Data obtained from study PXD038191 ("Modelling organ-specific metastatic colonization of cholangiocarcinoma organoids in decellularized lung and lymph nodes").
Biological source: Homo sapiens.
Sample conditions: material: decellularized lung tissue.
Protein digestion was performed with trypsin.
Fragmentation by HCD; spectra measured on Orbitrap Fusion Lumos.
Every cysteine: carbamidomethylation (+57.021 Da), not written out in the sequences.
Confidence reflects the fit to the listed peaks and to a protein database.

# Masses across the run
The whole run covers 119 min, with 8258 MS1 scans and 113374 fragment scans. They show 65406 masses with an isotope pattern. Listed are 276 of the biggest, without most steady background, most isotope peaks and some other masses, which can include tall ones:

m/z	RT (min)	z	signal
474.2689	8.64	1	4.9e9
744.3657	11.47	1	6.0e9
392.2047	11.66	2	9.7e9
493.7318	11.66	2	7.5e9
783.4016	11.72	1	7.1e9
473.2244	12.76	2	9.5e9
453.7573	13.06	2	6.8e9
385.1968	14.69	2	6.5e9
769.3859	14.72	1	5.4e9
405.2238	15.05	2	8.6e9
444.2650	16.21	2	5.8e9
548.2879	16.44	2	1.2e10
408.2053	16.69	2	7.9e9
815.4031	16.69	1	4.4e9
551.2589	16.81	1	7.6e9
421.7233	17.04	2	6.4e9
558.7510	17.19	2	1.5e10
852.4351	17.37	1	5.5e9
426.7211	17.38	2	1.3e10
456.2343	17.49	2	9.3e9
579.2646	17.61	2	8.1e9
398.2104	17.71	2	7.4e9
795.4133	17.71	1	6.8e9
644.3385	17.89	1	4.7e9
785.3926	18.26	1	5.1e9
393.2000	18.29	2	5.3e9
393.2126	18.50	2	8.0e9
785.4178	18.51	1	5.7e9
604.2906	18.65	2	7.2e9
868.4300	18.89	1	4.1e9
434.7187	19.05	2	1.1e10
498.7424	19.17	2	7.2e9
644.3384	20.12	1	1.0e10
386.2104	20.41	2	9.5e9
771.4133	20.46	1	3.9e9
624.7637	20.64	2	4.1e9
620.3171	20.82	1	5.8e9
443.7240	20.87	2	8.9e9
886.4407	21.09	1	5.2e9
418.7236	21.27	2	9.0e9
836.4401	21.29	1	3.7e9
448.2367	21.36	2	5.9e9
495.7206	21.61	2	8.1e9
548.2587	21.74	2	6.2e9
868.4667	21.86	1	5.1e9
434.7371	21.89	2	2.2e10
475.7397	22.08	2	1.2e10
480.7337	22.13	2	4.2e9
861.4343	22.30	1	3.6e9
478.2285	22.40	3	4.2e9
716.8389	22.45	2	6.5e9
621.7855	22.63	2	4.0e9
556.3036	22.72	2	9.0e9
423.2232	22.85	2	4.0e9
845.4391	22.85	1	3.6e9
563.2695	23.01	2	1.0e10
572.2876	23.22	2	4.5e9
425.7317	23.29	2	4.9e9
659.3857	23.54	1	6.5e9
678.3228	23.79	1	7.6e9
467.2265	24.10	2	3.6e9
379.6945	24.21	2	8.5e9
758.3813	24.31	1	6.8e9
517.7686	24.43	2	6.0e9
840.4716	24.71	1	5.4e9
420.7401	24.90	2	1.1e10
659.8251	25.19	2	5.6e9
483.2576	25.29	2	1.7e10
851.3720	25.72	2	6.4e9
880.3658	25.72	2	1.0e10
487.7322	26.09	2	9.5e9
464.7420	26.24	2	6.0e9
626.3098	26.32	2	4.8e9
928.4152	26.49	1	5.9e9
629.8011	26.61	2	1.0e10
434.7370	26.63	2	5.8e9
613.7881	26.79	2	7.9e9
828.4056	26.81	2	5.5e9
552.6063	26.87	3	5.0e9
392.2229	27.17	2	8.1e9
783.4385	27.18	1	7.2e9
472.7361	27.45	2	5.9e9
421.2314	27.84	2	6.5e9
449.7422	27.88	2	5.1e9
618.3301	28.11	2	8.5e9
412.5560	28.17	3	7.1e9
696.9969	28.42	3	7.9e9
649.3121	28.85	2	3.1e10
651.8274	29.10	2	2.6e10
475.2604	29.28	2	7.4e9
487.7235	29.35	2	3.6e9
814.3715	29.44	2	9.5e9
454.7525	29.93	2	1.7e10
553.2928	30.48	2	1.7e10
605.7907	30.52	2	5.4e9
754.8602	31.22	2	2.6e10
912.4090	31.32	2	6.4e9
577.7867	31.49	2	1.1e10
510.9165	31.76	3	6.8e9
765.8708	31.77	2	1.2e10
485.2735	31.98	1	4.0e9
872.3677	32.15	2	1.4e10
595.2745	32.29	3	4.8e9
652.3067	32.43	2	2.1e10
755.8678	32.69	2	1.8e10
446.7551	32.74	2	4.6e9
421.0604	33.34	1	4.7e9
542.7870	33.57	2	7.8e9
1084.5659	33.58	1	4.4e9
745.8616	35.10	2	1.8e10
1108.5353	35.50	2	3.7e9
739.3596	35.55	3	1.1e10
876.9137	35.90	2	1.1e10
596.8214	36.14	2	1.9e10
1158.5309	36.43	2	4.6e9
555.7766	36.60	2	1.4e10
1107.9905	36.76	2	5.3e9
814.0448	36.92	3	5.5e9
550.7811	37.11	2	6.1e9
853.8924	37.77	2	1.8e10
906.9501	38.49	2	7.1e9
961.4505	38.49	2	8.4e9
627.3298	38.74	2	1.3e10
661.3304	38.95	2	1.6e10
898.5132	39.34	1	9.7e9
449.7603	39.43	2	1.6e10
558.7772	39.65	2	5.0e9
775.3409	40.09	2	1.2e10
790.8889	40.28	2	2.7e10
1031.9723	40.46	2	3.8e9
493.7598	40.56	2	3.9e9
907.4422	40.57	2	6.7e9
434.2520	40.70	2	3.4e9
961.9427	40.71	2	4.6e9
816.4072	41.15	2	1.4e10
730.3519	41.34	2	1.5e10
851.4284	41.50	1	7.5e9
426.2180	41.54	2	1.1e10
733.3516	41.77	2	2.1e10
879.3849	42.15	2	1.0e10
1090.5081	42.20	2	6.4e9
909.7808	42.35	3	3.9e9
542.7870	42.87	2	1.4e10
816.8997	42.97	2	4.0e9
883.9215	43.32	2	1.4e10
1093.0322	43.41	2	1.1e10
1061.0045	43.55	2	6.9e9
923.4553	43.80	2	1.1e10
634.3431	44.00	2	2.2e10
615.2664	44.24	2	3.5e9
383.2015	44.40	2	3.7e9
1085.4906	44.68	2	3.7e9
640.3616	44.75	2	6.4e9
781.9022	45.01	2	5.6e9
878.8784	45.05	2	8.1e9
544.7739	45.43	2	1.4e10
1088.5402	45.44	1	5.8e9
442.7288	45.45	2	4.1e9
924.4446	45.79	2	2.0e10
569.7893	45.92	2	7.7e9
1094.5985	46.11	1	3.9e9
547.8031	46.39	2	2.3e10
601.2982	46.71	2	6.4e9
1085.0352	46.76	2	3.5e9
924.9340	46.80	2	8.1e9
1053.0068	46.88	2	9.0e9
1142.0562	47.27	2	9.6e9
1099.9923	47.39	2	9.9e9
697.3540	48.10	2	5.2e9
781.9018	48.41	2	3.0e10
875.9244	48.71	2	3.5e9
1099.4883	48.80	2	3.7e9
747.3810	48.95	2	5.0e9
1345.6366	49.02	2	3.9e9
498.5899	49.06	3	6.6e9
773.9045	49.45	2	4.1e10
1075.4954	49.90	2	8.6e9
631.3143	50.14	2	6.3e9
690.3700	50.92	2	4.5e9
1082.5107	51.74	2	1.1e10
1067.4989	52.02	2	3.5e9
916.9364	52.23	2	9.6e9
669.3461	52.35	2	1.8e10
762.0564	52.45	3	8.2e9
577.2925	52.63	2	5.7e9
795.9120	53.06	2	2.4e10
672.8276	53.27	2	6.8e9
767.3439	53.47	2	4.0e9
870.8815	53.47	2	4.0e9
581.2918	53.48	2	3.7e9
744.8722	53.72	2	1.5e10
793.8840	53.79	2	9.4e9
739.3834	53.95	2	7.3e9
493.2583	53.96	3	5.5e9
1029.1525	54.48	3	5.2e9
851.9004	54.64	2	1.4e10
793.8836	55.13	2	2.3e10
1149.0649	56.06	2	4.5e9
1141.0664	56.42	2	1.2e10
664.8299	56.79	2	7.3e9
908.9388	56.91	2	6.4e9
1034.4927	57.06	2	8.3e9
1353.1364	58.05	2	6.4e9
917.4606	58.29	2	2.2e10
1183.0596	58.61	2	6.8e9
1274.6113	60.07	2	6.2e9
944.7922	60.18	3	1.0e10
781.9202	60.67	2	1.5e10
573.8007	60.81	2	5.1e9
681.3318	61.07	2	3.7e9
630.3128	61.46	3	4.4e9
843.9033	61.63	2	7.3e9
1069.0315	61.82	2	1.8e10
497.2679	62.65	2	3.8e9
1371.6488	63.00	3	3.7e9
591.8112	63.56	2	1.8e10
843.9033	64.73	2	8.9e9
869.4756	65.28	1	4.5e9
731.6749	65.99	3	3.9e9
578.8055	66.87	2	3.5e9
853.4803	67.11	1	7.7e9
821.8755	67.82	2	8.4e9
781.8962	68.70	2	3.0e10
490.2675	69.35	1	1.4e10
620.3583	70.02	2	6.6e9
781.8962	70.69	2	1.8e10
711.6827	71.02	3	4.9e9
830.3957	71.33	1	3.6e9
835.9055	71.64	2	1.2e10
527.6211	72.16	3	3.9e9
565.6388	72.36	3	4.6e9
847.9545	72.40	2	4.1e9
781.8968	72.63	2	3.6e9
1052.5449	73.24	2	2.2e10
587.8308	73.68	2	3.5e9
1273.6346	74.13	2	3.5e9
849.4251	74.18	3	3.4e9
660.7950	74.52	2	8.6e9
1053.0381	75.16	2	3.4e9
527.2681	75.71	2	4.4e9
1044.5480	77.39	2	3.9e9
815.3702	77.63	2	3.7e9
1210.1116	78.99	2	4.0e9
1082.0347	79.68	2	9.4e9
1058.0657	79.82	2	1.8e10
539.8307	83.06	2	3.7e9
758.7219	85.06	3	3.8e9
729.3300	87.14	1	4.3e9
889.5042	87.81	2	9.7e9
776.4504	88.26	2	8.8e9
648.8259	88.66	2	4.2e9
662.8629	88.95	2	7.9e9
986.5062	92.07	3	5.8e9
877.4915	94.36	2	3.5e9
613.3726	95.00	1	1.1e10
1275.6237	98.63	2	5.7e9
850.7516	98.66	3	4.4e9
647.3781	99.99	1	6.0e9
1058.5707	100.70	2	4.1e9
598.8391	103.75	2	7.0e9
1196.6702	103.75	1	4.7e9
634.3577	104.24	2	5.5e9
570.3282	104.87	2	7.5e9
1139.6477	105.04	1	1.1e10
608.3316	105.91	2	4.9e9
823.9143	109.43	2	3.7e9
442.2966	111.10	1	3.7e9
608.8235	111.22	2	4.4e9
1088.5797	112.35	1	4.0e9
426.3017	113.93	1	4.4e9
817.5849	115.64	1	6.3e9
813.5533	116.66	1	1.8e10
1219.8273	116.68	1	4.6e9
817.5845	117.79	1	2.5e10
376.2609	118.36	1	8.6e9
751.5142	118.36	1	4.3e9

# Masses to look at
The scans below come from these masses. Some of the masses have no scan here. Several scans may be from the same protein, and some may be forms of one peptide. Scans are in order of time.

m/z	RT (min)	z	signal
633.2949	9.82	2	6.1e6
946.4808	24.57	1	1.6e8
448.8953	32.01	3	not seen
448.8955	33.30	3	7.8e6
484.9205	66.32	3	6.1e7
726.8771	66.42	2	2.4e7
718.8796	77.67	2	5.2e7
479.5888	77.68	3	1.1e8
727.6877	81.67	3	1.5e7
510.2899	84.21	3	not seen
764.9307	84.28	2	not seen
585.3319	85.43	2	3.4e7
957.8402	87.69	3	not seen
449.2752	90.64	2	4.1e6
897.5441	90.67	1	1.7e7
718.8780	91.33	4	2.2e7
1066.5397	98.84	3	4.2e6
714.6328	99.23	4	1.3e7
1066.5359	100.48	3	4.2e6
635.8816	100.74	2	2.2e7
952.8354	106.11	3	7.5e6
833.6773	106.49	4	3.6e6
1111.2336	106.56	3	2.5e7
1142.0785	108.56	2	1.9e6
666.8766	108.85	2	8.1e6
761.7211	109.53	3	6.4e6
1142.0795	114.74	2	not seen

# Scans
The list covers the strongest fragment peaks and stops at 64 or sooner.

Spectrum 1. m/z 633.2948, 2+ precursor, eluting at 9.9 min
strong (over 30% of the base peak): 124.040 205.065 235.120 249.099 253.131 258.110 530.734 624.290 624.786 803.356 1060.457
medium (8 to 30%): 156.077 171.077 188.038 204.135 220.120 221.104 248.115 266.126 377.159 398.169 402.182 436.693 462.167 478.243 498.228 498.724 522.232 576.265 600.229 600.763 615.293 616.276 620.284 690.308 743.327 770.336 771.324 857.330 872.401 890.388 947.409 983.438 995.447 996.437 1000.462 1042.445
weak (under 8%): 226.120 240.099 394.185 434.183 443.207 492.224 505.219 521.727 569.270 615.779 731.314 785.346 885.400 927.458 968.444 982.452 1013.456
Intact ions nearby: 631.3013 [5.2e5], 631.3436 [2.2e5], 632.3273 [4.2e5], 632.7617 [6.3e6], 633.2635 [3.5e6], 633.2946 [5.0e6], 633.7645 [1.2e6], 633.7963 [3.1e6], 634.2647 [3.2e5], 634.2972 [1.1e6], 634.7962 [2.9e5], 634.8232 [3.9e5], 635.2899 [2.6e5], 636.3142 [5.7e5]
ID: QHQGAEHPQPH (near certain)
Source protein: Laminin subunit alpha-5 (LAMA5, O15230)
Peaks accounted for: 156.077 [y1+] | 226.120 [internal PQ] | 235.120 [y2-H2O+] | 240.099 [internal GAE-H2O] | 248.115 [b2-H2O+] | 249.099 [b2-NH3+] | 253.131 [y2+] | 258.110 [internal GAE] | 266.126 [b2+] | 377.159 [b3-NH3+] | 394.185 [b3+] | 434.183 [b4-NH3+] | 443.207 [b8++] | 478.243 [y4+] | 492.224 [y9-NH3++] | 498.228 [b9-H2O++] | 498.724 [b9-NH3++] | 505.219 [b5-NH3+] | 569.270 [y10++] | 624.290 [precursor-H2O++] | 624.786 [precursor-NH3++] | 770.336 [b7-H2O+] | 771.324 [b7-NH3+] | 872.401 [y8+] | 885.400 [b8+] | 982.452 [y9-H2O+] | 983.438 [y9-NH3+] | 995.447 [b9-H2O+] | 996.437 [b9-NH3+] | 1000.462 [y9+] | 1013.456 [b9+]

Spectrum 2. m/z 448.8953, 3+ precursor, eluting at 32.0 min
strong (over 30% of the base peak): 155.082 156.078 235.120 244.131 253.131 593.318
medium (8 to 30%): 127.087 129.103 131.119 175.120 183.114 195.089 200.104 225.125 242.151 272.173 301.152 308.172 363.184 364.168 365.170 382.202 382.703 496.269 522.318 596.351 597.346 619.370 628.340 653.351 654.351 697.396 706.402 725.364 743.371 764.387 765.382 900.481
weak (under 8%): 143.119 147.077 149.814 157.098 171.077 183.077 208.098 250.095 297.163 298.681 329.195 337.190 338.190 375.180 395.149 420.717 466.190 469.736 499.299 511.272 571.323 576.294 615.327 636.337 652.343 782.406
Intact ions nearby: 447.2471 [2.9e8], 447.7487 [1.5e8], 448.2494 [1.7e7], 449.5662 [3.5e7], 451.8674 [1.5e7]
ID: HPACM(ox)LPPHLR (very likely)
Source protein: Laminin subunit alpha-5 (LAMA5, O15230)
Peaks accounted for: 175.120 [y1+] | 235.120 [b2+] | 466.190 [b4+] | 522.318 [y4+] | 619.370 [y5+]

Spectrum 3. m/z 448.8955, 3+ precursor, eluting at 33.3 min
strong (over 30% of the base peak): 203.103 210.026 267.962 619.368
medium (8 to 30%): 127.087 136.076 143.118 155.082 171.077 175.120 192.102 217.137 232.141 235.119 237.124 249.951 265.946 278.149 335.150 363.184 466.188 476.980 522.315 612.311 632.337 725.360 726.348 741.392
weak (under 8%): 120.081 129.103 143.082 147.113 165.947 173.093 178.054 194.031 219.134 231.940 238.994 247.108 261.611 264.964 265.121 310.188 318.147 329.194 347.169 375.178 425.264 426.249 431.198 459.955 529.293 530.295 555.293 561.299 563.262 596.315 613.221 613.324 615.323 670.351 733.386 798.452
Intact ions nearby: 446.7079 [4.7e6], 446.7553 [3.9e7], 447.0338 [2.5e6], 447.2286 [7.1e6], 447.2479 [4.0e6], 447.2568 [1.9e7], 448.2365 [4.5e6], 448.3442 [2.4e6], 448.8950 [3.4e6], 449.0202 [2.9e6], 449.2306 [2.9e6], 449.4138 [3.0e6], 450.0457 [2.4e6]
The same precursor as scan 2. Shared peaks include that scan's b2+, b4+, y1+, y4+ and y5+.
ID: HPACM(ox)LPPHLR (very likely)
Source protein: Laminin subunit alpha-5 (LAMA5, O15230)
Peaks accounted for: 175.120 [y1+] | 235.119 [b2+] | 310.188 [y5++] | 425.264 [y3+] | 466.188 [b4+] | 522.315 [y4+] | 613.221 [b5+] | 619.368 [y5+]

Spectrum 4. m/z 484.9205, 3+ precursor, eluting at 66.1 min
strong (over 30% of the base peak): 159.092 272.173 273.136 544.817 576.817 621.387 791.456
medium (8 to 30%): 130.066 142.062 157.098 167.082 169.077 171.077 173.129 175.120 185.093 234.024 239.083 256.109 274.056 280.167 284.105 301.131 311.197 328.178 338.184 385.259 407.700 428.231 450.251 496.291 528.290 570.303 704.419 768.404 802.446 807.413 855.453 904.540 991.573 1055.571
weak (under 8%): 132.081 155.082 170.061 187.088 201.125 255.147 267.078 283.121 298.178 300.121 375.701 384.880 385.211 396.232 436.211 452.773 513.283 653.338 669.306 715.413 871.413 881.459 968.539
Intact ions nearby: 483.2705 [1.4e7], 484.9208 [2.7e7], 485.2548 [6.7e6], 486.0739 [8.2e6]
ID: NWPSLSM(ox)HVLPR (near certain)
Source protein: Laminin subunit alpha-5 (LAMA5, O15230)
Peaks accounted for: 157.098 [internal PS-CO] | 159.092 [immonium W] | 167.082 [internal PS-H2O] | 173.129 [internal SL-CO] | 175.120 [y1+] | 185.093 [internal PS] | 201.125 [internal SL] | 255.147 [y2-NH3+] | 272.173 [y2+] | 273.136 [a2+] | 280.167 [internal PSL-H2O] | 283.121 [b2-H2O+] | 284.105 [b2-NH3+] | 298.178 [internal PSL] | 301.131 [b2+] | 311.197 [y5++] | 384.880 [y10+++] | 385.211 [internal PSLS] | 385.259 [y3+] | 396.232 [y7-CH4SO++] | 428.231 [y7++] | 496.291 [y9-CH4SO++] | 528.290 [y9++] | 544.817 [y10-CH4SO++] | 576.817 [y10++] | 621.387 [y5+] | 669.306 [internal PSLSM(ox)H] | 791.456 [y7-CH4SO+] | 855.453 [y7+] | 904.540 [y8-CH4SO+] | 968.539 [y8+] | 991.573 [y9-CH4SO+] | 1055.571 [y9+]

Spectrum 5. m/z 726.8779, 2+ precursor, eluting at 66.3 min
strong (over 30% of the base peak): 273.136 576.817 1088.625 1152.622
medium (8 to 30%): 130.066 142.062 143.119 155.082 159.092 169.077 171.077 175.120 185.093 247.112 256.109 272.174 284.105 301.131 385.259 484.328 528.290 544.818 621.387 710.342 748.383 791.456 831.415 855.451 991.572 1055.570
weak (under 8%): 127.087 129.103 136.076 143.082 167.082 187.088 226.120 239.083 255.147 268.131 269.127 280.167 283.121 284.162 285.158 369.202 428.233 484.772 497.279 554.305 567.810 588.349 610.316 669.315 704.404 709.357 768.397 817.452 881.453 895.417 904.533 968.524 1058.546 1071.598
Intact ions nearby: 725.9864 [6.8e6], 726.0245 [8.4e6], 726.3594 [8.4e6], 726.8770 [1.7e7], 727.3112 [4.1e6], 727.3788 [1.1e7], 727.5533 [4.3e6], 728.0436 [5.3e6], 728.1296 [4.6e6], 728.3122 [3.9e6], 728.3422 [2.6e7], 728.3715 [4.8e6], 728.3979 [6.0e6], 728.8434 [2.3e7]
Same neutral mass as scan 4, at another charge and at about the same time. Recurring here: scan 4's y2+, y3+, y5+, y7+, y7++, y9+, y9++ and y10++.
ID: NWPSLSM(ox)HVLPR (near certain)
Source protein: Laminin subunit alpha-5 (LAMA5, O15230)
Peaks accounted for: 159.092 [immonium W] | 167.082 [internal PS-H2O] | 175.120 [y1+] | 185.093 [internal PS] | 255.147 [y2-NH3+] | 272.174 [y2+] | 273.136 [a2+] | 283.121 [b2-H2O+] | 284.105 [b2-NH3+] | 301.131 [b2+] | 385.259 [y3+] | 428.233 [y7++] | 484.328 [y4+] | 484.772 [y8++] | 528.290 [y9++] | 544.818 [y10-CH4SO++] | 567.810 [y10-H2O++] | 576.817 [y10++] | 621.387 [y5+] | 791.456 [y7-CH4SO+] | 855.451 [y7+] | 991.572 [y9-CH4SO+] | 1055.570 [y9+] | 1088.625 [y10-CH4SO+] | 1152.622 [y10+]

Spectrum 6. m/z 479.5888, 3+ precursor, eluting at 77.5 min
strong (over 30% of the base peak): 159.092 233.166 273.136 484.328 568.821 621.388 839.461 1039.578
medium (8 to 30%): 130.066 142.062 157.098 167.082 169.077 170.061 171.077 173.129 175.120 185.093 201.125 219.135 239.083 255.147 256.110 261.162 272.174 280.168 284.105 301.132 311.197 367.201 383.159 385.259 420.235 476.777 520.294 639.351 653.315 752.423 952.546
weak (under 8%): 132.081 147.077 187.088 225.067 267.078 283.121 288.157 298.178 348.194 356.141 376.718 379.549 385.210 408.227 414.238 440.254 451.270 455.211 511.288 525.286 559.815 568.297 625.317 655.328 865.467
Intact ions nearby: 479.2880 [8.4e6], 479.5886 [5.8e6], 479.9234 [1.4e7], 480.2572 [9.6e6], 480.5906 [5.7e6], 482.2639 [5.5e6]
Compared with scan 4, this peptide measures about 16.00 Da lighter. The peaks in common include scan 4's b2+, y1+, y2+, y3+, y5+ and y5++. Shifted by that mass, divided by the ion's charge: scan 4's y7+ to 839.461, y7++ to 420.235, y8+ to 952.546, y9+ to 1039.578, y9++ to 520.294.
ID: NWPSLSMHVLPR (near certain)
Source protein: Laminin subunit alpha-5 (LAMA5, O15230)
Peaks accounted for: 157.098 [internal PS-CO] | 159.092 [immonium W] | 167.082 [internal PS-H2O] | 173.129 [internal SL-CO] | 175.120 [y1+] | 185.093 [internal PS] | 201.125 [internal SL] | 255.147 [y2-NH3+] | 272.174 [y2+] | 273.136 [a2+] | 280.168 [internal PSL-H2O] | 283.121 [b2-H2O+] | 284.105 [b2-NH3+] | 288.157 [internal SLS] | 298.178 [internal PSL] | 301.132 [b2+] | 311.197 [y5++] | 356.141 [internal SMH] | 376.718 [y6++] | 379.549 [y10+++] | 385.210 [internal PSLS] | 385.259 [y3+] | 420.235 [y7++] | 455.211 [internal SMHV] | 476.777 [y8++] | 484.328 [y4+] | 511.288 [y9-H2O++] | 520.294 [y9++] | 559.815 [y10-H2O++] | 568.821 [y10++] | 621.388 [y5+] | 653.315 [internal PSLSMH] | 752.423 [y6+] | 839.461 [y7+] | 952.546 [y8+] | 1039.578 [y9+]

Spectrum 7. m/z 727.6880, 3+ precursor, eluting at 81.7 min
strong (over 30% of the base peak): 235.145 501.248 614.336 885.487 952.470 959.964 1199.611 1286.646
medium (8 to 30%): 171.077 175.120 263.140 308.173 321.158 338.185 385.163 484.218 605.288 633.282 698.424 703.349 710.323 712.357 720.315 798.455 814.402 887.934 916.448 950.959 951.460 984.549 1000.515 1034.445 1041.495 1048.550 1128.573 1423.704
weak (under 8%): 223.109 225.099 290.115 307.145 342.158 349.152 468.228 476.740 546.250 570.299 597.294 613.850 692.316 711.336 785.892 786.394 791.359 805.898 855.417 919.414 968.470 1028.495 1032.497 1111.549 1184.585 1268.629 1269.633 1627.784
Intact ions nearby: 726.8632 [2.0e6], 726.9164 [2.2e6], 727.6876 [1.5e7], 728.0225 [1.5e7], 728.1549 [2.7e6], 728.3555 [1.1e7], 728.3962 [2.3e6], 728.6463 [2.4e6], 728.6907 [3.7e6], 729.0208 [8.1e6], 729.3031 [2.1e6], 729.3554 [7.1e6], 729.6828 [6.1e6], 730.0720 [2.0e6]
ID: VYSGFGFHSAQDSALLYYR (near certain)
Source protein: Laminin subunit alpha-5 (LAMA5, O15230)
Peaks accounted for: 175.120 [y1+] | 225.099 [internal HS] | 235.145 [a2+] | 263.140 [b2+] | 321.158 [y2-NH3+] | 338.185 [y2+] | 342.158 [internal GFH] | 349.152 [internal SGFG] | 484.218 [y3-NH3+] | 501.248 [y3+] | 614.336 [y4+] | 703.349 [y12-H2O++] | 712.357 [y12++] | 785.892 [y13++] | 786.394 [y13++ M+1] | 798.455 [y6+] | 814.402 [y14++] | 885.487 [y7+] | 887.934 [y15++] | 916.448 [y16++] | 950.959 [y17-H2O++] | 951.460 [y17-H2O++ M+1] | 959.964 [y17++] | 1000.515 [y8+] | 1032.497 [y18-H2O++] | 1041.495 [y18++] | 1111.549 [y9-NH3+] | 1128.573 [y9+] | 1199.611 [y10+] | 1268.629 [y11-H2O+] | 1269.633 [y11-H2O+ M+1] | 1286.646 [y11+] | 1423.704 [y12+] | 1627.784 [y14+]

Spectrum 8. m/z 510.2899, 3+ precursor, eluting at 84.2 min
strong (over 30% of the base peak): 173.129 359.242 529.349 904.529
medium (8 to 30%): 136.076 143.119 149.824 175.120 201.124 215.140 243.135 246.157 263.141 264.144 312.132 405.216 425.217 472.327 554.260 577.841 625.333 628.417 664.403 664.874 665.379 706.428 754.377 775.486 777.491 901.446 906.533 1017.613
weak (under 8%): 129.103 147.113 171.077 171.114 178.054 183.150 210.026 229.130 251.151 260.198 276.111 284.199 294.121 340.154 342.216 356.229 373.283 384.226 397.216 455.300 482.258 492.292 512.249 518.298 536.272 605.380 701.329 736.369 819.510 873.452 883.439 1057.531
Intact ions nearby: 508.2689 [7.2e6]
ID: SLSSHLEFVGILAR (near certain)
Source protein: Laminin subunit alpha-5 (LAMA5, O15230)
Peaks accounted for: 143.119 [internal GI-CO] | 171.114 [internal GI] | 173.129 [a2+] | 175.120 [y1+] | 201.124 [b2+] | 215.140 [internal LE-CO] | 229.130 [y2-NH3+] | 243.135 [internal LE] | 246.157 [y2+] | 251.151 [internal HL] | 284.199 [internal GIL] | 294.121 [internal SSH-H2O] | 312.132 [internal SSH] | 342.216 [y3-NH3+] | 359.242 [y3+] | 425.217 [internal LSSH] | 455.300 [y4-NH3+] | 472.327 [y4+] | 512.249 [b5+] | 529.349 [y5+] | 577.841 [y10++] | 625.333 [b6+] | 628.417 [y6+] | 664.874 [y12++] | 665.379 [y12++ M+1] | 736.369 [b7-H2O+] | 754.377 [b7+] | 775.486 [y7+] | 873.452 [a8+] | 883.439 [b8-H2O+] | 901.446 [b8+] | 904.529 [y8+] | 1017.613 [y9+] | 1057.531 [b10+]

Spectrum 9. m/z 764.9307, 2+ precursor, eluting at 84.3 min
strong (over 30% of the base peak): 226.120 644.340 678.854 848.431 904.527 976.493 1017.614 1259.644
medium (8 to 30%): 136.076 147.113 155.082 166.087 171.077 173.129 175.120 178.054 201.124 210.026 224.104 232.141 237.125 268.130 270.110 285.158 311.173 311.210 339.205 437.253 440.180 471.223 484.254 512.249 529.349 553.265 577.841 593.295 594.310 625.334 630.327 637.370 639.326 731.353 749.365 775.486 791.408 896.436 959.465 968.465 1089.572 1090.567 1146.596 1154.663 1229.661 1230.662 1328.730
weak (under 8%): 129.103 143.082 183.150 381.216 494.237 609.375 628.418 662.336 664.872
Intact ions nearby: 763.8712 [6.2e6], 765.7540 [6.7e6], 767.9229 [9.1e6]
Same neutral mass as scan 8, in a different charge state and at about the same time. The peaks in common include scan 8's y1+, y5+, y6+, y7+, y8+, y9+, y10++ and y12++.
ID: SLSSHLEFVGILAR (near certain)
Source protein: Laminin subunit alpha-5 (LAMA5, O15230)
Peaks accounted for: 173.129 [a2+] | 175.120 [y1+] | 201.124 [b2+] | 484.254 [a5+] | 494.237 [b5-H2O+] | 512.249 [b5+] | 529.349 [y5+] | 577.841 [y10++] | 625.334 [b6+] | 628.418 [y6+] | 664.872 [y12++] | 775.486 [y7+] | 904.527 [y8+] | 1017.614 [y9+] | 1154.663 [y10+] | 1328.730 [y12+]

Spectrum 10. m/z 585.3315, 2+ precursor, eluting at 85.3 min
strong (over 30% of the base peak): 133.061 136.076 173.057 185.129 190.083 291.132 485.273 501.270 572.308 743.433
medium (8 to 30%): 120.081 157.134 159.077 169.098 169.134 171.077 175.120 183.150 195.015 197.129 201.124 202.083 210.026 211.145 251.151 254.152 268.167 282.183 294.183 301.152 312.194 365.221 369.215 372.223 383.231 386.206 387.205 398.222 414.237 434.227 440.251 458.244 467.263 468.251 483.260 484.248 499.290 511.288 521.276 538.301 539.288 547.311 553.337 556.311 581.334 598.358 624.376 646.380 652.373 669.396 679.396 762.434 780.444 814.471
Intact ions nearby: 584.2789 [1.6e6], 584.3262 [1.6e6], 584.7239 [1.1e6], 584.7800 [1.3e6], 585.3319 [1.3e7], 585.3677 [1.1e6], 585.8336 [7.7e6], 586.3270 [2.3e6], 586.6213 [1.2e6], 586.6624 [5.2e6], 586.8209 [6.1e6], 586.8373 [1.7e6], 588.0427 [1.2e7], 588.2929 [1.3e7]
ID: LALSNVAPLTGN (near certain)
Source protein: Laminin subunit alpha-5 (LAMA5, O15230)
Peaks accounted for: 133.061 [y1+] | 157.134 [a2+] | 159.077 [internal TG] | 169.098 [internal AP] | 173.057 [y2-NH3+] | 183.150 [internal PL-CO] | 185.129 [b2+] | 190.083 [y2+] | 201.124 [internal LS] | 202.083 [internal SN] | 211.145 [internal PL] | 268.167 [internal VAP] | 282.183 [internal APL] | 291.132 [y3+] | 294.183 [internal PLT-H2O] | 301.152 [internal SNV] | 312.194 [internal PLT] | 369.215 [internal PLTG] | 383.231 [internal APLT] | 386.206 [y4-H2O+] | 414.237 [internal LSNV] | 483.260 [y5-H2O+] | 484.248 [y5-NH3+] | 499.290 [b5+] | 501.270 [y5+] | 572.308 [y6+] | 581.334 [b6-NH3+] | 598.358 [b6+] | 652.373 [b7-NH3+] | 669.396 [b7+]

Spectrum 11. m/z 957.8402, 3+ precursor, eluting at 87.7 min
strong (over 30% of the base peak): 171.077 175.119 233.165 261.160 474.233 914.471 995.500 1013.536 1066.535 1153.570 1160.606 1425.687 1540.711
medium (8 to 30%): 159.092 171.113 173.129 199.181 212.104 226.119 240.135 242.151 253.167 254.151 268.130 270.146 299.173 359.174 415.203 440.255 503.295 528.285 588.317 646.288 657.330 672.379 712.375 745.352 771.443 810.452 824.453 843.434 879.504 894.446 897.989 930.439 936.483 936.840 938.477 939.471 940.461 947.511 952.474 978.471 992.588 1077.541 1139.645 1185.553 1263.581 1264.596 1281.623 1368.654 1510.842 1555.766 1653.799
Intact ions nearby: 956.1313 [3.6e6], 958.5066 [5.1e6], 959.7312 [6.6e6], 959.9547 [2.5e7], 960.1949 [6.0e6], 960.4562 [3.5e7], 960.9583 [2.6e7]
ID: LRPGSPSLALFLSNGHFVAQM(ox)EGLGTR (very likely)
Source protein: Laminin subunit alpha-5 (LAMA5, O15230)
Peaks accounted for: 175.119 [y1+] | 253.167 [b2-NH3+] | 440.255 [b9++] | 503.295 [y5+] | 824.453 [b16++] | 843.434 [y8-CH4SO+] | 879.504 [b9+] | 897.989 [b17++] | 914.471 [y9-CH4SO+] | 940.461 [y17++] | 947.511 [b18++] | 978.471 [y9+] | 992.588 [b10+] | 1013.536 [y10-CH4SO+] | 1077.541 [y10+] | 1139.645 [b11+] | 1160.606 [y11-CH4SO+] | 1510.842 [b15+] | 1555.766 [y15-CH4SO+]

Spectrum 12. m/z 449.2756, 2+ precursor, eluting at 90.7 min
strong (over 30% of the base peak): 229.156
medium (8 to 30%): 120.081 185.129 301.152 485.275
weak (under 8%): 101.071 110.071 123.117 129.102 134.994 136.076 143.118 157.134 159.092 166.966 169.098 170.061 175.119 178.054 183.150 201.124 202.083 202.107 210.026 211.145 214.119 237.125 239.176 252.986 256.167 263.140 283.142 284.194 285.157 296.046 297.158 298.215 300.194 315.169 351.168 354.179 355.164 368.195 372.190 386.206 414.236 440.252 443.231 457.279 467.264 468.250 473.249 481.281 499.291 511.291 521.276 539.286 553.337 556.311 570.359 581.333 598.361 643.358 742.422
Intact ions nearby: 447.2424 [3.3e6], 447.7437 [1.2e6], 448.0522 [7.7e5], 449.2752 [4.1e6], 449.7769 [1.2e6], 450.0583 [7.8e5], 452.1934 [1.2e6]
Against scan 10, this peptide measures about 272.11 Da lighter. Shared peaks include that scan's b2+, b5+ and b6+. Shifted by that mass: scan 10's y5+ to 229.156 (y2+ here), y6+ to 300.194 (y3+ here).
ID: LALSNVAPL (near certain)
Source protein: Laminin subunit alpha-5 (LAMA5, O15230)
Peaks accounted for: 157.134 [a2+] | 169.098 [internal AP] | 185.129 [b2+] | 201.124 [internal LS] | 202.083 [internal SN] | 211.145 [y2-H2O+] | 214.119 [internal NV] | 229.156 [y2+] | 283.142 [internal SNV-H2O] | 285.157 [internal NVA] | 297.158 [internal LSN-H2O] | 298.215 [b3+] | 300.194 [y3+] | 301.152 [internal SNV] | 315.169 [internal LSN] | 372.190 [internal SNVA] | 386.206 [internal ALSN] | 414.236 [internal LSNV] | 481.281 [b5-H2O+] | 499.291 [b5+] | 581.333 [b6-NH3+] | 598.361 [b6+]

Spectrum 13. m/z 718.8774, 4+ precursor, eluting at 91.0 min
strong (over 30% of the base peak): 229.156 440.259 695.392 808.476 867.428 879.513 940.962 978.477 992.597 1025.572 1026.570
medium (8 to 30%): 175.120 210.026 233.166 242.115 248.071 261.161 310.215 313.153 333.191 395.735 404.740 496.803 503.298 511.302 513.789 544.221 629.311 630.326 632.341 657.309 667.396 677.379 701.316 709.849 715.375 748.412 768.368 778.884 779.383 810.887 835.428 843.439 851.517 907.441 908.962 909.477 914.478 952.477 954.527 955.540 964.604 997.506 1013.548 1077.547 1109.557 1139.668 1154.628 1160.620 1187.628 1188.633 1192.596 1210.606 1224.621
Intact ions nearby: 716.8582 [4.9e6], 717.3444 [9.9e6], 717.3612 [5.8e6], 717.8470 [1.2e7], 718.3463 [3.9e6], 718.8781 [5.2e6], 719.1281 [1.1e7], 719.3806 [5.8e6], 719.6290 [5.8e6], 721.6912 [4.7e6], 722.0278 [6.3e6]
Compared with scan 11, the neutral mass is about 0.98 Da heavier. The peaks in common include that scan's b9+, b9++, b10+, b11+, y1+, y5+, y9+ and y10+. Shifted by that mass, divided by the ion's charge: that scan's y17++ to 940.962.
ID: LRPGSPSLALFLSN(deam)GHFVAQM(ox)EGLGTR (very likely)
Source protein: Laminin subunit alpha-5 (LAMA5, O15230)
Peaks accounted for: 175.120 [y1+] | 233.166 [internal LF-CO] | 242.115 [internal PGS] | 261.161 [internal LF] | 333.191 [y3+] | 395.735 [b8-H2O++] | 404.740 [b8++] | 440.259 [b9++] | 496.803 [b10++] | 503.298 [y5+] | 511.302 [b5+] | 632.341 [y6+] | 667.396 [a7+] | 677.379 [b7-H2O+] | 695.392 [b7+] | 709.849 [y13++] | 778.884 [y15-CH4SO++] | 779.383 [y7+] | 808.476 [b8+] | 810.887 [y15++] | 835.428 [y16-CH4SO++] | 843.439 [y8-CH4SO+] | 851.517 [a9+] | 867.428 [y16++] | 879.513 [b9+] | 907.441 [y8+] | 908.962 [y17-CH4SO++] | 914.478 [y9-CH4SO+] | 940.962 [y17++] | 964.604 [a10+] | 978.477 [y9+] | 992.597 [b10+] | 997.506 [y18++] | 1013.548 [y10-CH4SO+] | 1077.547 [y10+] | 1139.668 [b11+] | 1160.620 [y11-CH4SO+] | 1224.621 [y11+]

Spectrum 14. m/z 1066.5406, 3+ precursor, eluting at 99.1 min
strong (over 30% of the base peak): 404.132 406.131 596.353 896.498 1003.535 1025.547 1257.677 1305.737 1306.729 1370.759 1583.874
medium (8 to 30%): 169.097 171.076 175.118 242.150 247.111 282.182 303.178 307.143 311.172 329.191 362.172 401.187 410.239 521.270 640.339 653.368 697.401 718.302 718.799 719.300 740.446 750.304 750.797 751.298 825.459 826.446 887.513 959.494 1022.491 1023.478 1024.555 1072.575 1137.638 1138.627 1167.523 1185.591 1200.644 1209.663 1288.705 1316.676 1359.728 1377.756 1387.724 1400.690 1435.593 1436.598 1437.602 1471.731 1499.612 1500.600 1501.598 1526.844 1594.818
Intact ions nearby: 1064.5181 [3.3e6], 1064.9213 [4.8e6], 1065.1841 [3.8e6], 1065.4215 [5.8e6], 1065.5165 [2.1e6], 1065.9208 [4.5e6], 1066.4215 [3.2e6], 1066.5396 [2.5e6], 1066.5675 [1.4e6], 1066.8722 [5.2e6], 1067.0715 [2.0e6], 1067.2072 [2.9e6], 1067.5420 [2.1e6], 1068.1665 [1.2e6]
ID: VFDLQQN(deam)LGSVNVSTGCAPALQ(deam)AQTPGLGPR (long shot); VFDLQQ(deam)NLGSVNVSTGCAPALQ(deam)AQTPGLGPR (long shot); VFDLQ(deam)QNLGSVNVSTGCAPALQ(deam)AQTPGLGPR (long shot); VFDLQQNLGSVN(deam)VSTGCAPALQ(deam)AQTPGLGPR (long shot)
Source protein: Laminin subunit alpha-5 (LAMA5, O15230), if the peptide is right
Peaks accounted for (first sequence): 175.118 [y1+] | 282.182 [internal PAL] | 329.191 [y3+] | 362.172 [b3+] | 596.353 [y6+] | 697.401 [y7+] | 825.459 [y8+] | 896.498 [y9+] | 959.494 [b8+] | 1025.547 [y10+] | 1138.627 [y11+] | 1185.591 [b11-NH3+] | 1209.663 [y12+] | 1288.705 [y13-H2O+] | 1306.729 [y13+] | 1359.728 [y14-H2O+] | 1377.756 [y14+] | 1594.818 [y16+]

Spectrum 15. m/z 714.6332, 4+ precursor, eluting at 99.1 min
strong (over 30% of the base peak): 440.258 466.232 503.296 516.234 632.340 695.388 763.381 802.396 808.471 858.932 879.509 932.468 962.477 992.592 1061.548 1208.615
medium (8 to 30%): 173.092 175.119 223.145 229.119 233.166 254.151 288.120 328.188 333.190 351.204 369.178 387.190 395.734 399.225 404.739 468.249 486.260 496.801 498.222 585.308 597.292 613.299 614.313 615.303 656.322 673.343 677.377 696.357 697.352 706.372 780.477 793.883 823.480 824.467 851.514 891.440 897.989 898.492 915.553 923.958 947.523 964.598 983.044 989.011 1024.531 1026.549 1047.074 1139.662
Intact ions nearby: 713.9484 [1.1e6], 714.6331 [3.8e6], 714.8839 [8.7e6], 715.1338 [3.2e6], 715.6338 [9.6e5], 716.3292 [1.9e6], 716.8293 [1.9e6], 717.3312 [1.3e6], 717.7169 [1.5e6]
Compared with scan 11, the neutral mass is about 16.00 Da lighter. Shared peaks include scan 11's b9+, b9++, b10+, b11+, b17++, b18++, y1+ and y5+. Shifted by that mass, divided by the ion's charge: that scan's y9+ to 962.477, y10+ to 1061.548, y17++ to 932.468.
ID: LRPGSPSLALFLSNGHFVAQMEGLGTR (near certain)
Source protein: Laminin subunit alpha-5 (LAMA5, O15230)
Peaks accounted for: 175.119 [y1+] | 333.190 [y3+] | 395.734 [b8-H2O++] | 404.739 [b8++] | 440.258 [b9++] | 496.801 [b10++] | 503.296 [y5+] | 632.340 [y6+] | 673.343 [y12++] | 677.377 [b7-H2O+] | 695.388 [b7+] | 763.381 [y7+] | 780.477 [a8+] | 793.883 [y15-NH3++] | 802.396 [y15++] | 808.471 [b8+] | 851.514 [a9+] | 858.932 [y16++] | 879.509 [b9+] | 891.440 [y8+] | 897.989 [b17++] | 898.492 [b17++ M+1] | 923.958 [y17-NH3++] | 932.468 [y17++] | 947.523 [b18++] | 962.477 [y9+] | 964.598 [a10+] | 983.044 [b19++] | 989.011 [y18++] | 992.592 [b10+] | 1024.531 [y19++] | 1047.074 [b20++] | 1061.548 [y10+] | 1139.662 [b11+] | 1208.615 [y11+]

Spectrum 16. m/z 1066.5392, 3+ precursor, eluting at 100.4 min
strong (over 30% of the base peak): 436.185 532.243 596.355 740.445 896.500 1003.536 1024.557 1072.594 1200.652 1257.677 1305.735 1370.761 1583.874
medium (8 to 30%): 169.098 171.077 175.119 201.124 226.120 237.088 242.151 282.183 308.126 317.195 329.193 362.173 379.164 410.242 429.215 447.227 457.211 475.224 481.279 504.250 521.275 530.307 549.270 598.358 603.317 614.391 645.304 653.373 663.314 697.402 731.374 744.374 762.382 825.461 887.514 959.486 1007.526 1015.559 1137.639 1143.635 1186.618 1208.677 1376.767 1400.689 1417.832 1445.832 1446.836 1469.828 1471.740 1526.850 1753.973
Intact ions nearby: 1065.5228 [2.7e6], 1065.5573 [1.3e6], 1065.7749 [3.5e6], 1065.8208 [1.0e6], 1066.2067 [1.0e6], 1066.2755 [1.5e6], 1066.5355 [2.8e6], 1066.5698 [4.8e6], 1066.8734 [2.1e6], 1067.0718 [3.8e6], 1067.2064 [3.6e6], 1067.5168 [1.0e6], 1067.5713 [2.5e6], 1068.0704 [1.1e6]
ID: VFDLQQN(deam)LGSVN(deam)VSTGCAPALQAQTPGLGPR (very likely)
Source protein: Laminin subunit alpha-5 (LAMA5, O15230)
Peaks accounted for: 175.119 [y1+] | 282.183 [internal PAL] | 329.193 [y3+] | 362.173 [b3+] | 410.242 [internal PALQ] | 481.279 [internal PALQA] | 504.250 [internal FDLQ] | 596.355 [y6+] | 603.317 [b5+] | 653.373 [y13++] | 697.402 [y7+] | 731.374 [b6+] | 825.461 [y8+] | 896.500 [y9+] | 959.486 [b8+] | 1007.526 [y10-NH3+] | 1024.557 [y10+] | 1137.639 [y11+] | 1208.677 [y12+] | 1305.735 [y13+] | 1376.767 [y14+]

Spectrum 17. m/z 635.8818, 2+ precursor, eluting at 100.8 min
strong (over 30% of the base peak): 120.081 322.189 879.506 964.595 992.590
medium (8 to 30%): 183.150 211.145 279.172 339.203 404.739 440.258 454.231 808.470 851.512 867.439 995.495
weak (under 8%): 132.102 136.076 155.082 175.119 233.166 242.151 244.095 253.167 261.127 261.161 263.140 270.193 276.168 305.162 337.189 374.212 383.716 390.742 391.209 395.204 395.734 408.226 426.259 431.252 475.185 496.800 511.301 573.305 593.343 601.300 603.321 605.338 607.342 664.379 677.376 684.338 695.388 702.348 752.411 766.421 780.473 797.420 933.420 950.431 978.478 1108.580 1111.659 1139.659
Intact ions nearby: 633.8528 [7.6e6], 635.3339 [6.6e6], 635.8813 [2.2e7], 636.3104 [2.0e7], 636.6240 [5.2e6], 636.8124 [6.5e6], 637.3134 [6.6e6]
Against scan 15, this peptide measures about 1584.75 Da lighter. Shared peaks include scan 15's b7+, b8+, b8++, b9+, b9++, b10+, b10++ and b11+.
ID: LRPGSPSLALFL (near certain)
Source protein: Laminin subunit alpha-5 (LAMA5, O15230)
Peaks accounted for: 120.081 [immonium F] | 132.102 [y1+] | 155.082 [internal PG] | 253.167 [b2-NH3+] | 261.161 [y2-H2O+] | 270.193 [b2+] | 279.172 [y2+] | 395.734 [b8-H2O++] | 404.739 [b8++] | 431.252 [b9-H2O++] | 440.258 [b9++] | 496.800 [b10++] | 511.301 [b5+] | 677.376 [b7-H2O+] | 695.388 [b7+] | 780.473 [a8+] | 808.470 [b8+] | 851.512 [a9+] | 879.506 [b9+] | 964.595 [a10+] | 992.590 [b10+] | 1111.659 [a11+] | 1139.659 [b11+]

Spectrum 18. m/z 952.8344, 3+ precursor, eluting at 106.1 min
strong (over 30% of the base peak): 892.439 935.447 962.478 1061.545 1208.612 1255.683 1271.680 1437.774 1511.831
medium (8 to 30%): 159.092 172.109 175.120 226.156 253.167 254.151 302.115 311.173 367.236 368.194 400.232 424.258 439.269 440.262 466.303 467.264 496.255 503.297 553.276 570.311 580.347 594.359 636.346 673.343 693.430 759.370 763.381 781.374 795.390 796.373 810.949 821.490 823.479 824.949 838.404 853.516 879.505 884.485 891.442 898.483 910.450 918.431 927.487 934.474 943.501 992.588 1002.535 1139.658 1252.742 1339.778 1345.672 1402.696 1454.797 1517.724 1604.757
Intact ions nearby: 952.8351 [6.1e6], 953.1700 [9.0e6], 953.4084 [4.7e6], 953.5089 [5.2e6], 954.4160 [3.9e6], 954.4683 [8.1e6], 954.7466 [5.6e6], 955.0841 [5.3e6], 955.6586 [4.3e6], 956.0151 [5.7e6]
Compared with scan 15, the neutral mass is about 0.98 Da heavier. Recurring here: that scan's y1+, y5+, y7+, y8+, y9+, y10+, y11+ and y12++. Shifted by that mass, divided by the ion's charge: scan 15's b17++ to 898.483.
ID: LRPGSPSLALFLSN(deam)GHFVAQMEGLGTR (near certain)
Source protein: Laminin subunit alpha-5 (LAMA5, O15230)
Peaks accounted for: 175.120 [y1+] | 253.167 [b2-NH3+] | 440.262 [b9++] | 503.297 [y5+] | 673.343 [y12++] | 759.370 [y14++] | 763.381 [y7+] | 824.949 [b16++] | 879.505 [b9+] | 891.442 [y8+] | 898.483 [b17++] | 962.478 [y9+] | 992.588 [b10+] | 1061.545 [y10+] | 1139.658 [b11+] | 1208.612 [y11+] | 1252.742 [b12+] | 1339.778 [b13+] | 1345.672 [y12+] | 1402.696 [y13+] | 1437.774 [b14-NH3+] | 1454.797 [b14+] | 1511.831 [b15+] | 1517.724 [y14+] | 1604.757 [y15+]

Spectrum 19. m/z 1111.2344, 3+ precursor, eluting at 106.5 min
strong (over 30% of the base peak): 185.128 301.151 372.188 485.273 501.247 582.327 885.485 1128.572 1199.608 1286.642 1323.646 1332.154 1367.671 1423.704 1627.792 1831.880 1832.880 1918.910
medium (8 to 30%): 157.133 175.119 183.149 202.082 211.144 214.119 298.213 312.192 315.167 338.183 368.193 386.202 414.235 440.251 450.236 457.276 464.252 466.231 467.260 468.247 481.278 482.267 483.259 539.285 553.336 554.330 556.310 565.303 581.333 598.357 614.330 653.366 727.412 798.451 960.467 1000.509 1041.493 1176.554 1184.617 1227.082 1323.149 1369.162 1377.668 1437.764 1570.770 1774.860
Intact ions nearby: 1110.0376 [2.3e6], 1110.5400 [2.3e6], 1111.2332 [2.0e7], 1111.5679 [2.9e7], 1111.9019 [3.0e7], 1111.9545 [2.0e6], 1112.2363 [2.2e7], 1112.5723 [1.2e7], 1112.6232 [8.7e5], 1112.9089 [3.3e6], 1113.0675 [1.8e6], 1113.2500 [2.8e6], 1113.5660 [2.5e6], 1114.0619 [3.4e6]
Against scan 7, the neutral mass is about 1150.64 Da heavier. Recurring here: scan 7's y7+, y8+, y9+, y10+, y11+, y12+, y14+ and y18++.
ID: LALSNVAPLTGNVYSGFGFHSAQDSALLYYR (near certain)
Source protein: Laminin subunit alpha-5 (LAMA5, O15230)
Peaks accounted for: 157.133 [a2+] | 175.119 [y1+] | 183.149 [internal PL-CO] | 185.128 [b2+] | 202.082 [internal SN] | 211.144 [internal PL] | 214.119 [internal NV] | 298.213 [b3+] | 301.151 [internal SNV] | 312.192 [internal PLT] | 315.167 [internal LSN] | 338.183 [y2+] | 372.188 [internal SNVA] | 386.202 [internal ALSN] | 414.235 [internal LSNV] | 481.278 [b5-H2O+] | 482.267 [b5-NH3+] | 483.259 [internal PLTGN] | 501.247 [y3+] | 581.333 [b6-NH3+] | 582.327 [internal PLTGNV] | 598.357 [b6+] | 614.330 [y4+] | 727.412 [y5+] | 798.451 [y6+] | 885.485 [y7+] | 1000.509 [y8+] | 1041.493 [y18++] | 1128.572 [y9+] | 1176.554 [y21++] | 1199.608 [y10+] | 1227.082 [y22++] | 1286.642 [y11+] | 1323.149 [y24-H2O++] | 1323.646 [y24-NH3++] | 1332.154 [y24++] | 1367.671 [y25++] | 1423.704 [y12+] | 1570.770 [y13+] | 1627.792 [y14+] | 1774.860 [y15+] | 1831.880 [y16+] | 1832.880 [y16+ M+1] | 1918.910 [y17+]

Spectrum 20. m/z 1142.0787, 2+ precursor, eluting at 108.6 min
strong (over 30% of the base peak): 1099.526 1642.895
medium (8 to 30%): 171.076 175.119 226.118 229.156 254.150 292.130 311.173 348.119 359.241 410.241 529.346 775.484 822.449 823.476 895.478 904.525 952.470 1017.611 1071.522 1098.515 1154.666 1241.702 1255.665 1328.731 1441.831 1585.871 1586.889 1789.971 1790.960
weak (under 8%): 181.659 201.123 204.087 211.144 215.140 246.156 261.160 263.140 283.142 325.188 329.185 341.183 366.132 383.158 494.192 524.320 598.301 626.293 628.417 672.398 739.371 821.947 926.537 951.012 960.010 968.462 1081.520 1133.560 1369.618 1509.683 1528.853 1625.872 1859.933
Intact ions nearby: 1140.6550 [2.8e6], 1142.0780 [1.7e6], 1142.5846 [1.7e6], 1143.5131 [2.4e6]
Against scan 8, this peptide measures about 754.29 Da heavier. Shared peaks include scan 8's y1+, y2+, y3+, y5+, y6+, y7+, y8+ and y9+.
ID: DSYQFGGSLSSHLEFVGILAR (near certain)
Source protein: Laminin subunit alpha-5 (LAMA5, O15230)
Peaks accounted for: 175.119 [y1+] | 201.123 [internal SL] | 246.156 [y2+] | 292.130 [internal YQ] | 348.119 [b3-H2O+] | 359.241 [y3+] | 366.132 [b3+] | 494.192 [b4+] | 529.346 [y5+] | 628.417 [y6+] | 775.484 [y7+] | 821.947 [y16++] | 822.449 [y16++ M+1] | 895.478 [y17++] | 904.525 [y8+] | 951.012 [y18-NH3++] | 1017.611 [y9+] | 1133.560 [precursor-NH3++] | 1154.666 [y10+] | 1241.702 [y11+] | 1328.731 [y12+] | 1441.831 [y13+] | 1528.853 [y14+] | 1585.871 [y15+] | 1625.872 [y16-NH3+] | 1642.895 [y16+] | 1789.971 [y17+] | 1790.960 [y17+ M+1]

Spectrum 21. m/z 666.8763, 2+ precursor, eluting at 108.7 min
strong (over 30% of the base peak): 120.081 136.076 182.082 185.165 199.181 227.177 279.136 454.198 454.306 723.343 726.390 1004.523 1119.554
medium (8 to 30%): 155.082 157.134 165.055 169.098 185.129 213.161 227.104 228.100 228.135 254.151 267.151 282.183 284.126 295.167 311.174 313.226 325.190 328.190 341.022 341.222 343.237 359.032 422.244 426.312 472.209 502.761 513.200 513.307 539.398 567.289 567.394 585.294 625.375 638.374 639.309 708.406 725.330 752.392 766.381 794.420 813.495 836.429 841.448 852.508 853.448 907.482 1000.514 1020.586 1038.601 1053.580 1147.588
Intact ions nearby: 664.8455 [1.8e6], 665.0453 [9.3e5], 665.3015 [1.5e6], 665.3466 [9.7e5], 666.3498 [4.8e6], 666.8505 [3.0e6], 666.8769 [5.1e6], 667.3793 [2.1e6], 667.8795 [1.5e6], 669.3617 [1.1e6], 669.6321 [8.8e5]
ID: LLLGGLPESGTIY (very likely)
Source protein: Laminin subunit alpha-5 (LAMA5, O15230)
Peaks accounted for: 136.076 [immonium Y] | 182.082 [y1+] | 199.181 [a2+] | 227.177 [b2+] | 295.167 [y2+] | 426.312 [a5+] | 454.306 [b5+] | 539.398 [a6+] | 567.394 [b6+] | 766.381 [y7+] | 1020.586 [b11-H2O+] | 1038.601 [b11+]

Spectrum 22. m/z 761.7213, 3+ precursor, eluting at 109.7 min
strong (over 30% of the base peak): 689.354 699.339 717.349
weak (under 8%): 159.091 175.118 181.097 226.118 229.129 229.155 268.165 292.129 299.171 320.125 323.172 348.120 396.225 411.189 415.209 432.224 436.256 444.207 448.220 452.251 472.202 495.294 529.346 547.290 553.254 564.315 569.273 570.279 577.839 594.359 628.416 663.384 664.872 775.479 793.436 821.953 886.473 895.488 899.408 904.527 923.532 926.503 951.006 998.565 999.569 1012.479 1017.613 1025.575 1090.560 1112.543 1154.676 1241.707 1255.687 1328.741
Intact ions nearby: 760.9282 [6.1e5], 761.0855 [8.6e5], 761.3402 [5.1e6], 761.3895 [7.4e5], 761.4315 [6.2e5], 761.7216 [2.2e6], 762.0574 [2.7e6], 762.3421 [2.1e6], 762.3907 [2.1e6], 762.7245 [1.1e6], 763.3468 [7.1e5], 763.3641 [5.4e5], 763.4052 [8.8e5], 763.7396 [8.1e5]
Same neutral mass as scan 20, in a different charge state. Shared peaks include scan 20's y7+, y8+, y9+, y10+, y11+, y12+, y16++ and y17++.
ID: DSYQFGGSLSSHLEFVGILAR (near certain)
Source protein: Laminin subunit alpha-5 (LAMA5, O15230)
Peaks accounted for: 175.118 [y1+] | 229.129 [y2-NH3+] | 348.120 [b3-H2O+] | 529.346 [y5+] | 577.839 [y10++] | 628.416 [y6+] | 664.872 [y12++] | 775.479 [y7+] | 793.436 [y15++] | 821.953 [y16++] | 886.473 [y17-H2O++] | 895.488 [y17++] | 904.527 [y8+] | 951.006 [y18-NH3++] | 1017.613 [y9+] | 1154.676 [y10+] | 1241.707 [y11+] | 1328.741 [y12+]

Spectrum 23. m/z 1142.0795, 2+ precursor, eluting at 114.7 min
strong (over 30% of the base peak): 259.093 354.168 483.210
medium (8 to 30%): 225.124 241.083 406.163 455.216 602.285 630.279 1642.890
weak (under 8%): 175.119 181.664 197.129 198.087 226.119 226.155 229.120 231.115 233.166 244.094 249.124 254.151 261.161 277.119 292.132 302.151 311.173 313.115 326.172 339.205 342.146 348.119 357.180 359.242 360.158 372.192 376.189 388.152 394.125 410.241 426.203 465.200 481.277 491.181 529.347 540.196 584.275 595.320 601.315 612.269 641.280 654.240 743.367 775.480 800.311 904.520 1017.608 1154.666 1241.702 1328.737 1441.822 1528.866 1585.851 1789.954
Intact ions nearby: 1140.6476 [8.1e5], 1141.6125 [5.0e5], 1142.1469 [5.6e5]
Same precursor as scan 20, but 6 min later. Shared peaks include that scan's y10+, y11+, y12+, y13+, y14+, y15+, y16+ and y17+.
ID: DSYQFGGSLSSHLEFVGILAR (very likely)
Source protein: Laminin subunit alpha-5 (LAMA5, O15230)
Peaks accounted for: 175.119 [y1+] | 348.119 [b3-H2O+] | 359.242 [y3+] | 529.347 [y5+] | 775.480 [y7+] | 904.520 [y8+] | 1017.608 [y9+] | 1154.666 [y10+] | 1241.702 [y11+] | 1328.737 [y12+] | 1441.822 [y13+] | 1528.866 [y14+] | 1585.851 [y15+] | 1642.890 [y16+] | 1789.954 [y17+]

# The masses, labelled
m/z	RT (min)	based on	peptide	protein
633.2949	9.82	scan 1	QHQGAEHPQPH	LAMA5
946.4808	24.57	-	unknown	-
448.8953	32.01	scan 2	HPACM(ox)LPPHLR	LAMA5
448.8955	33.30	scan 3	HPACM(ox)LPPHLR	LAMA5
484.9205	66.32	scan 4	NWPSLSM(ox)HVLPR	LAMA5
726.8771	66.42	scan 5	NWPSLSM(ox)HVLPR	LAMA5
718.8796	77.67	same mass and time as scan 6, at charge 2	NWPSLSMHVLPR	LAMA5
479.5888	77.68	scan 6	NWPSLSMHVLPR	LAMA5
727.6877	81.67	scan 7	VYSGFGFHSAQDSALLYYR	LAMA5
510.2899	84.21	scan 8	SLSSHLEFVGILAR	LAMA5
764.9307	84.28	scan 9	SLSSHLEFVGILAR	LAMA5
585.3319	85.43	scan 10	LALSNVAPLTGN	LAMA5
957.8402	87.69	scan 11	LRPGSPSLALFLSNGHFVAQM(ox)EGLGTR	LAMA5
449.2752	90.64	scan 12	LALSNVAPL	LAMA5
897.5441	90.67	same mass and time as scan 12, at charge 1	LALSNVAPL	LAMA5
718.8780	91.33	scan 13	LRPGSPSLALFLSN(deam)GHFVAQM(ox)EGLGTR	LAMA5
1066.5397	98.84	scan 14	VFDLQQN(deam)LGSVNVSTGCAPALQ(deam)AQTPGLGPR (only a guess)	LAMA5, if the peptide is right
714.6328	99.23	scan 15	LRPGSPSLALFLSNGHFVAQMEGLGTR	LAMA5
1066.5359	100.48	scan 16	VFDLQQN(deam)LGSVN(deam)VSTGCAPALQAQTPGLGPR	LAMA5
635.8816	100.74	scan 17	LRPGSPSLALFL	LAMA5
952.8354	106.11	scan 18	LRPGSPSLALFLSN(deam)GHFVAQMEGLGTR	LAMA5
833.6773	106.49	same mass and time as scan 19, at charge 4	LALSNVAPLTGNVYSGFGFHSAQDSALLYYR	LAMA5
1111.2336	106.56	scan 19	LALSNVAPLTGNVYSGFGFHSAQDSALLYYR	LAMA5
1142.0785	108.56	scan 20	DSYQFGGSLSSHLEFVGILAR	LAMA5
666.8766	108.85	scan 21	LLLGGLPESGTIY	LAMA5
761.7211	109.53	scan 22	DSYQFGGSLSSHLEFVGILAR	LAMA5
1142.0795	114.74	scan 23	DSYQFGGSLSSHLEFVGILAR	LAMA5

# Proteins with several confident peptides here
- Scans 1, 2, 3, 4, 5, 6, 7, 8, 9, 10, 11, 12, 13, 15, 16, 17, 18, 19, 20, 21, 22 and 23: 13 peptides of Laminin subunit alpha-5 (LAMA5, O15230). These scans cover residues 3135-3165, 3244-3256, 3276-3306, 3325-3335, 3339-3359, 3362-3373, 3385-3411 and 3455-3465 of its 3695 residues. Scan 14 may belong here too.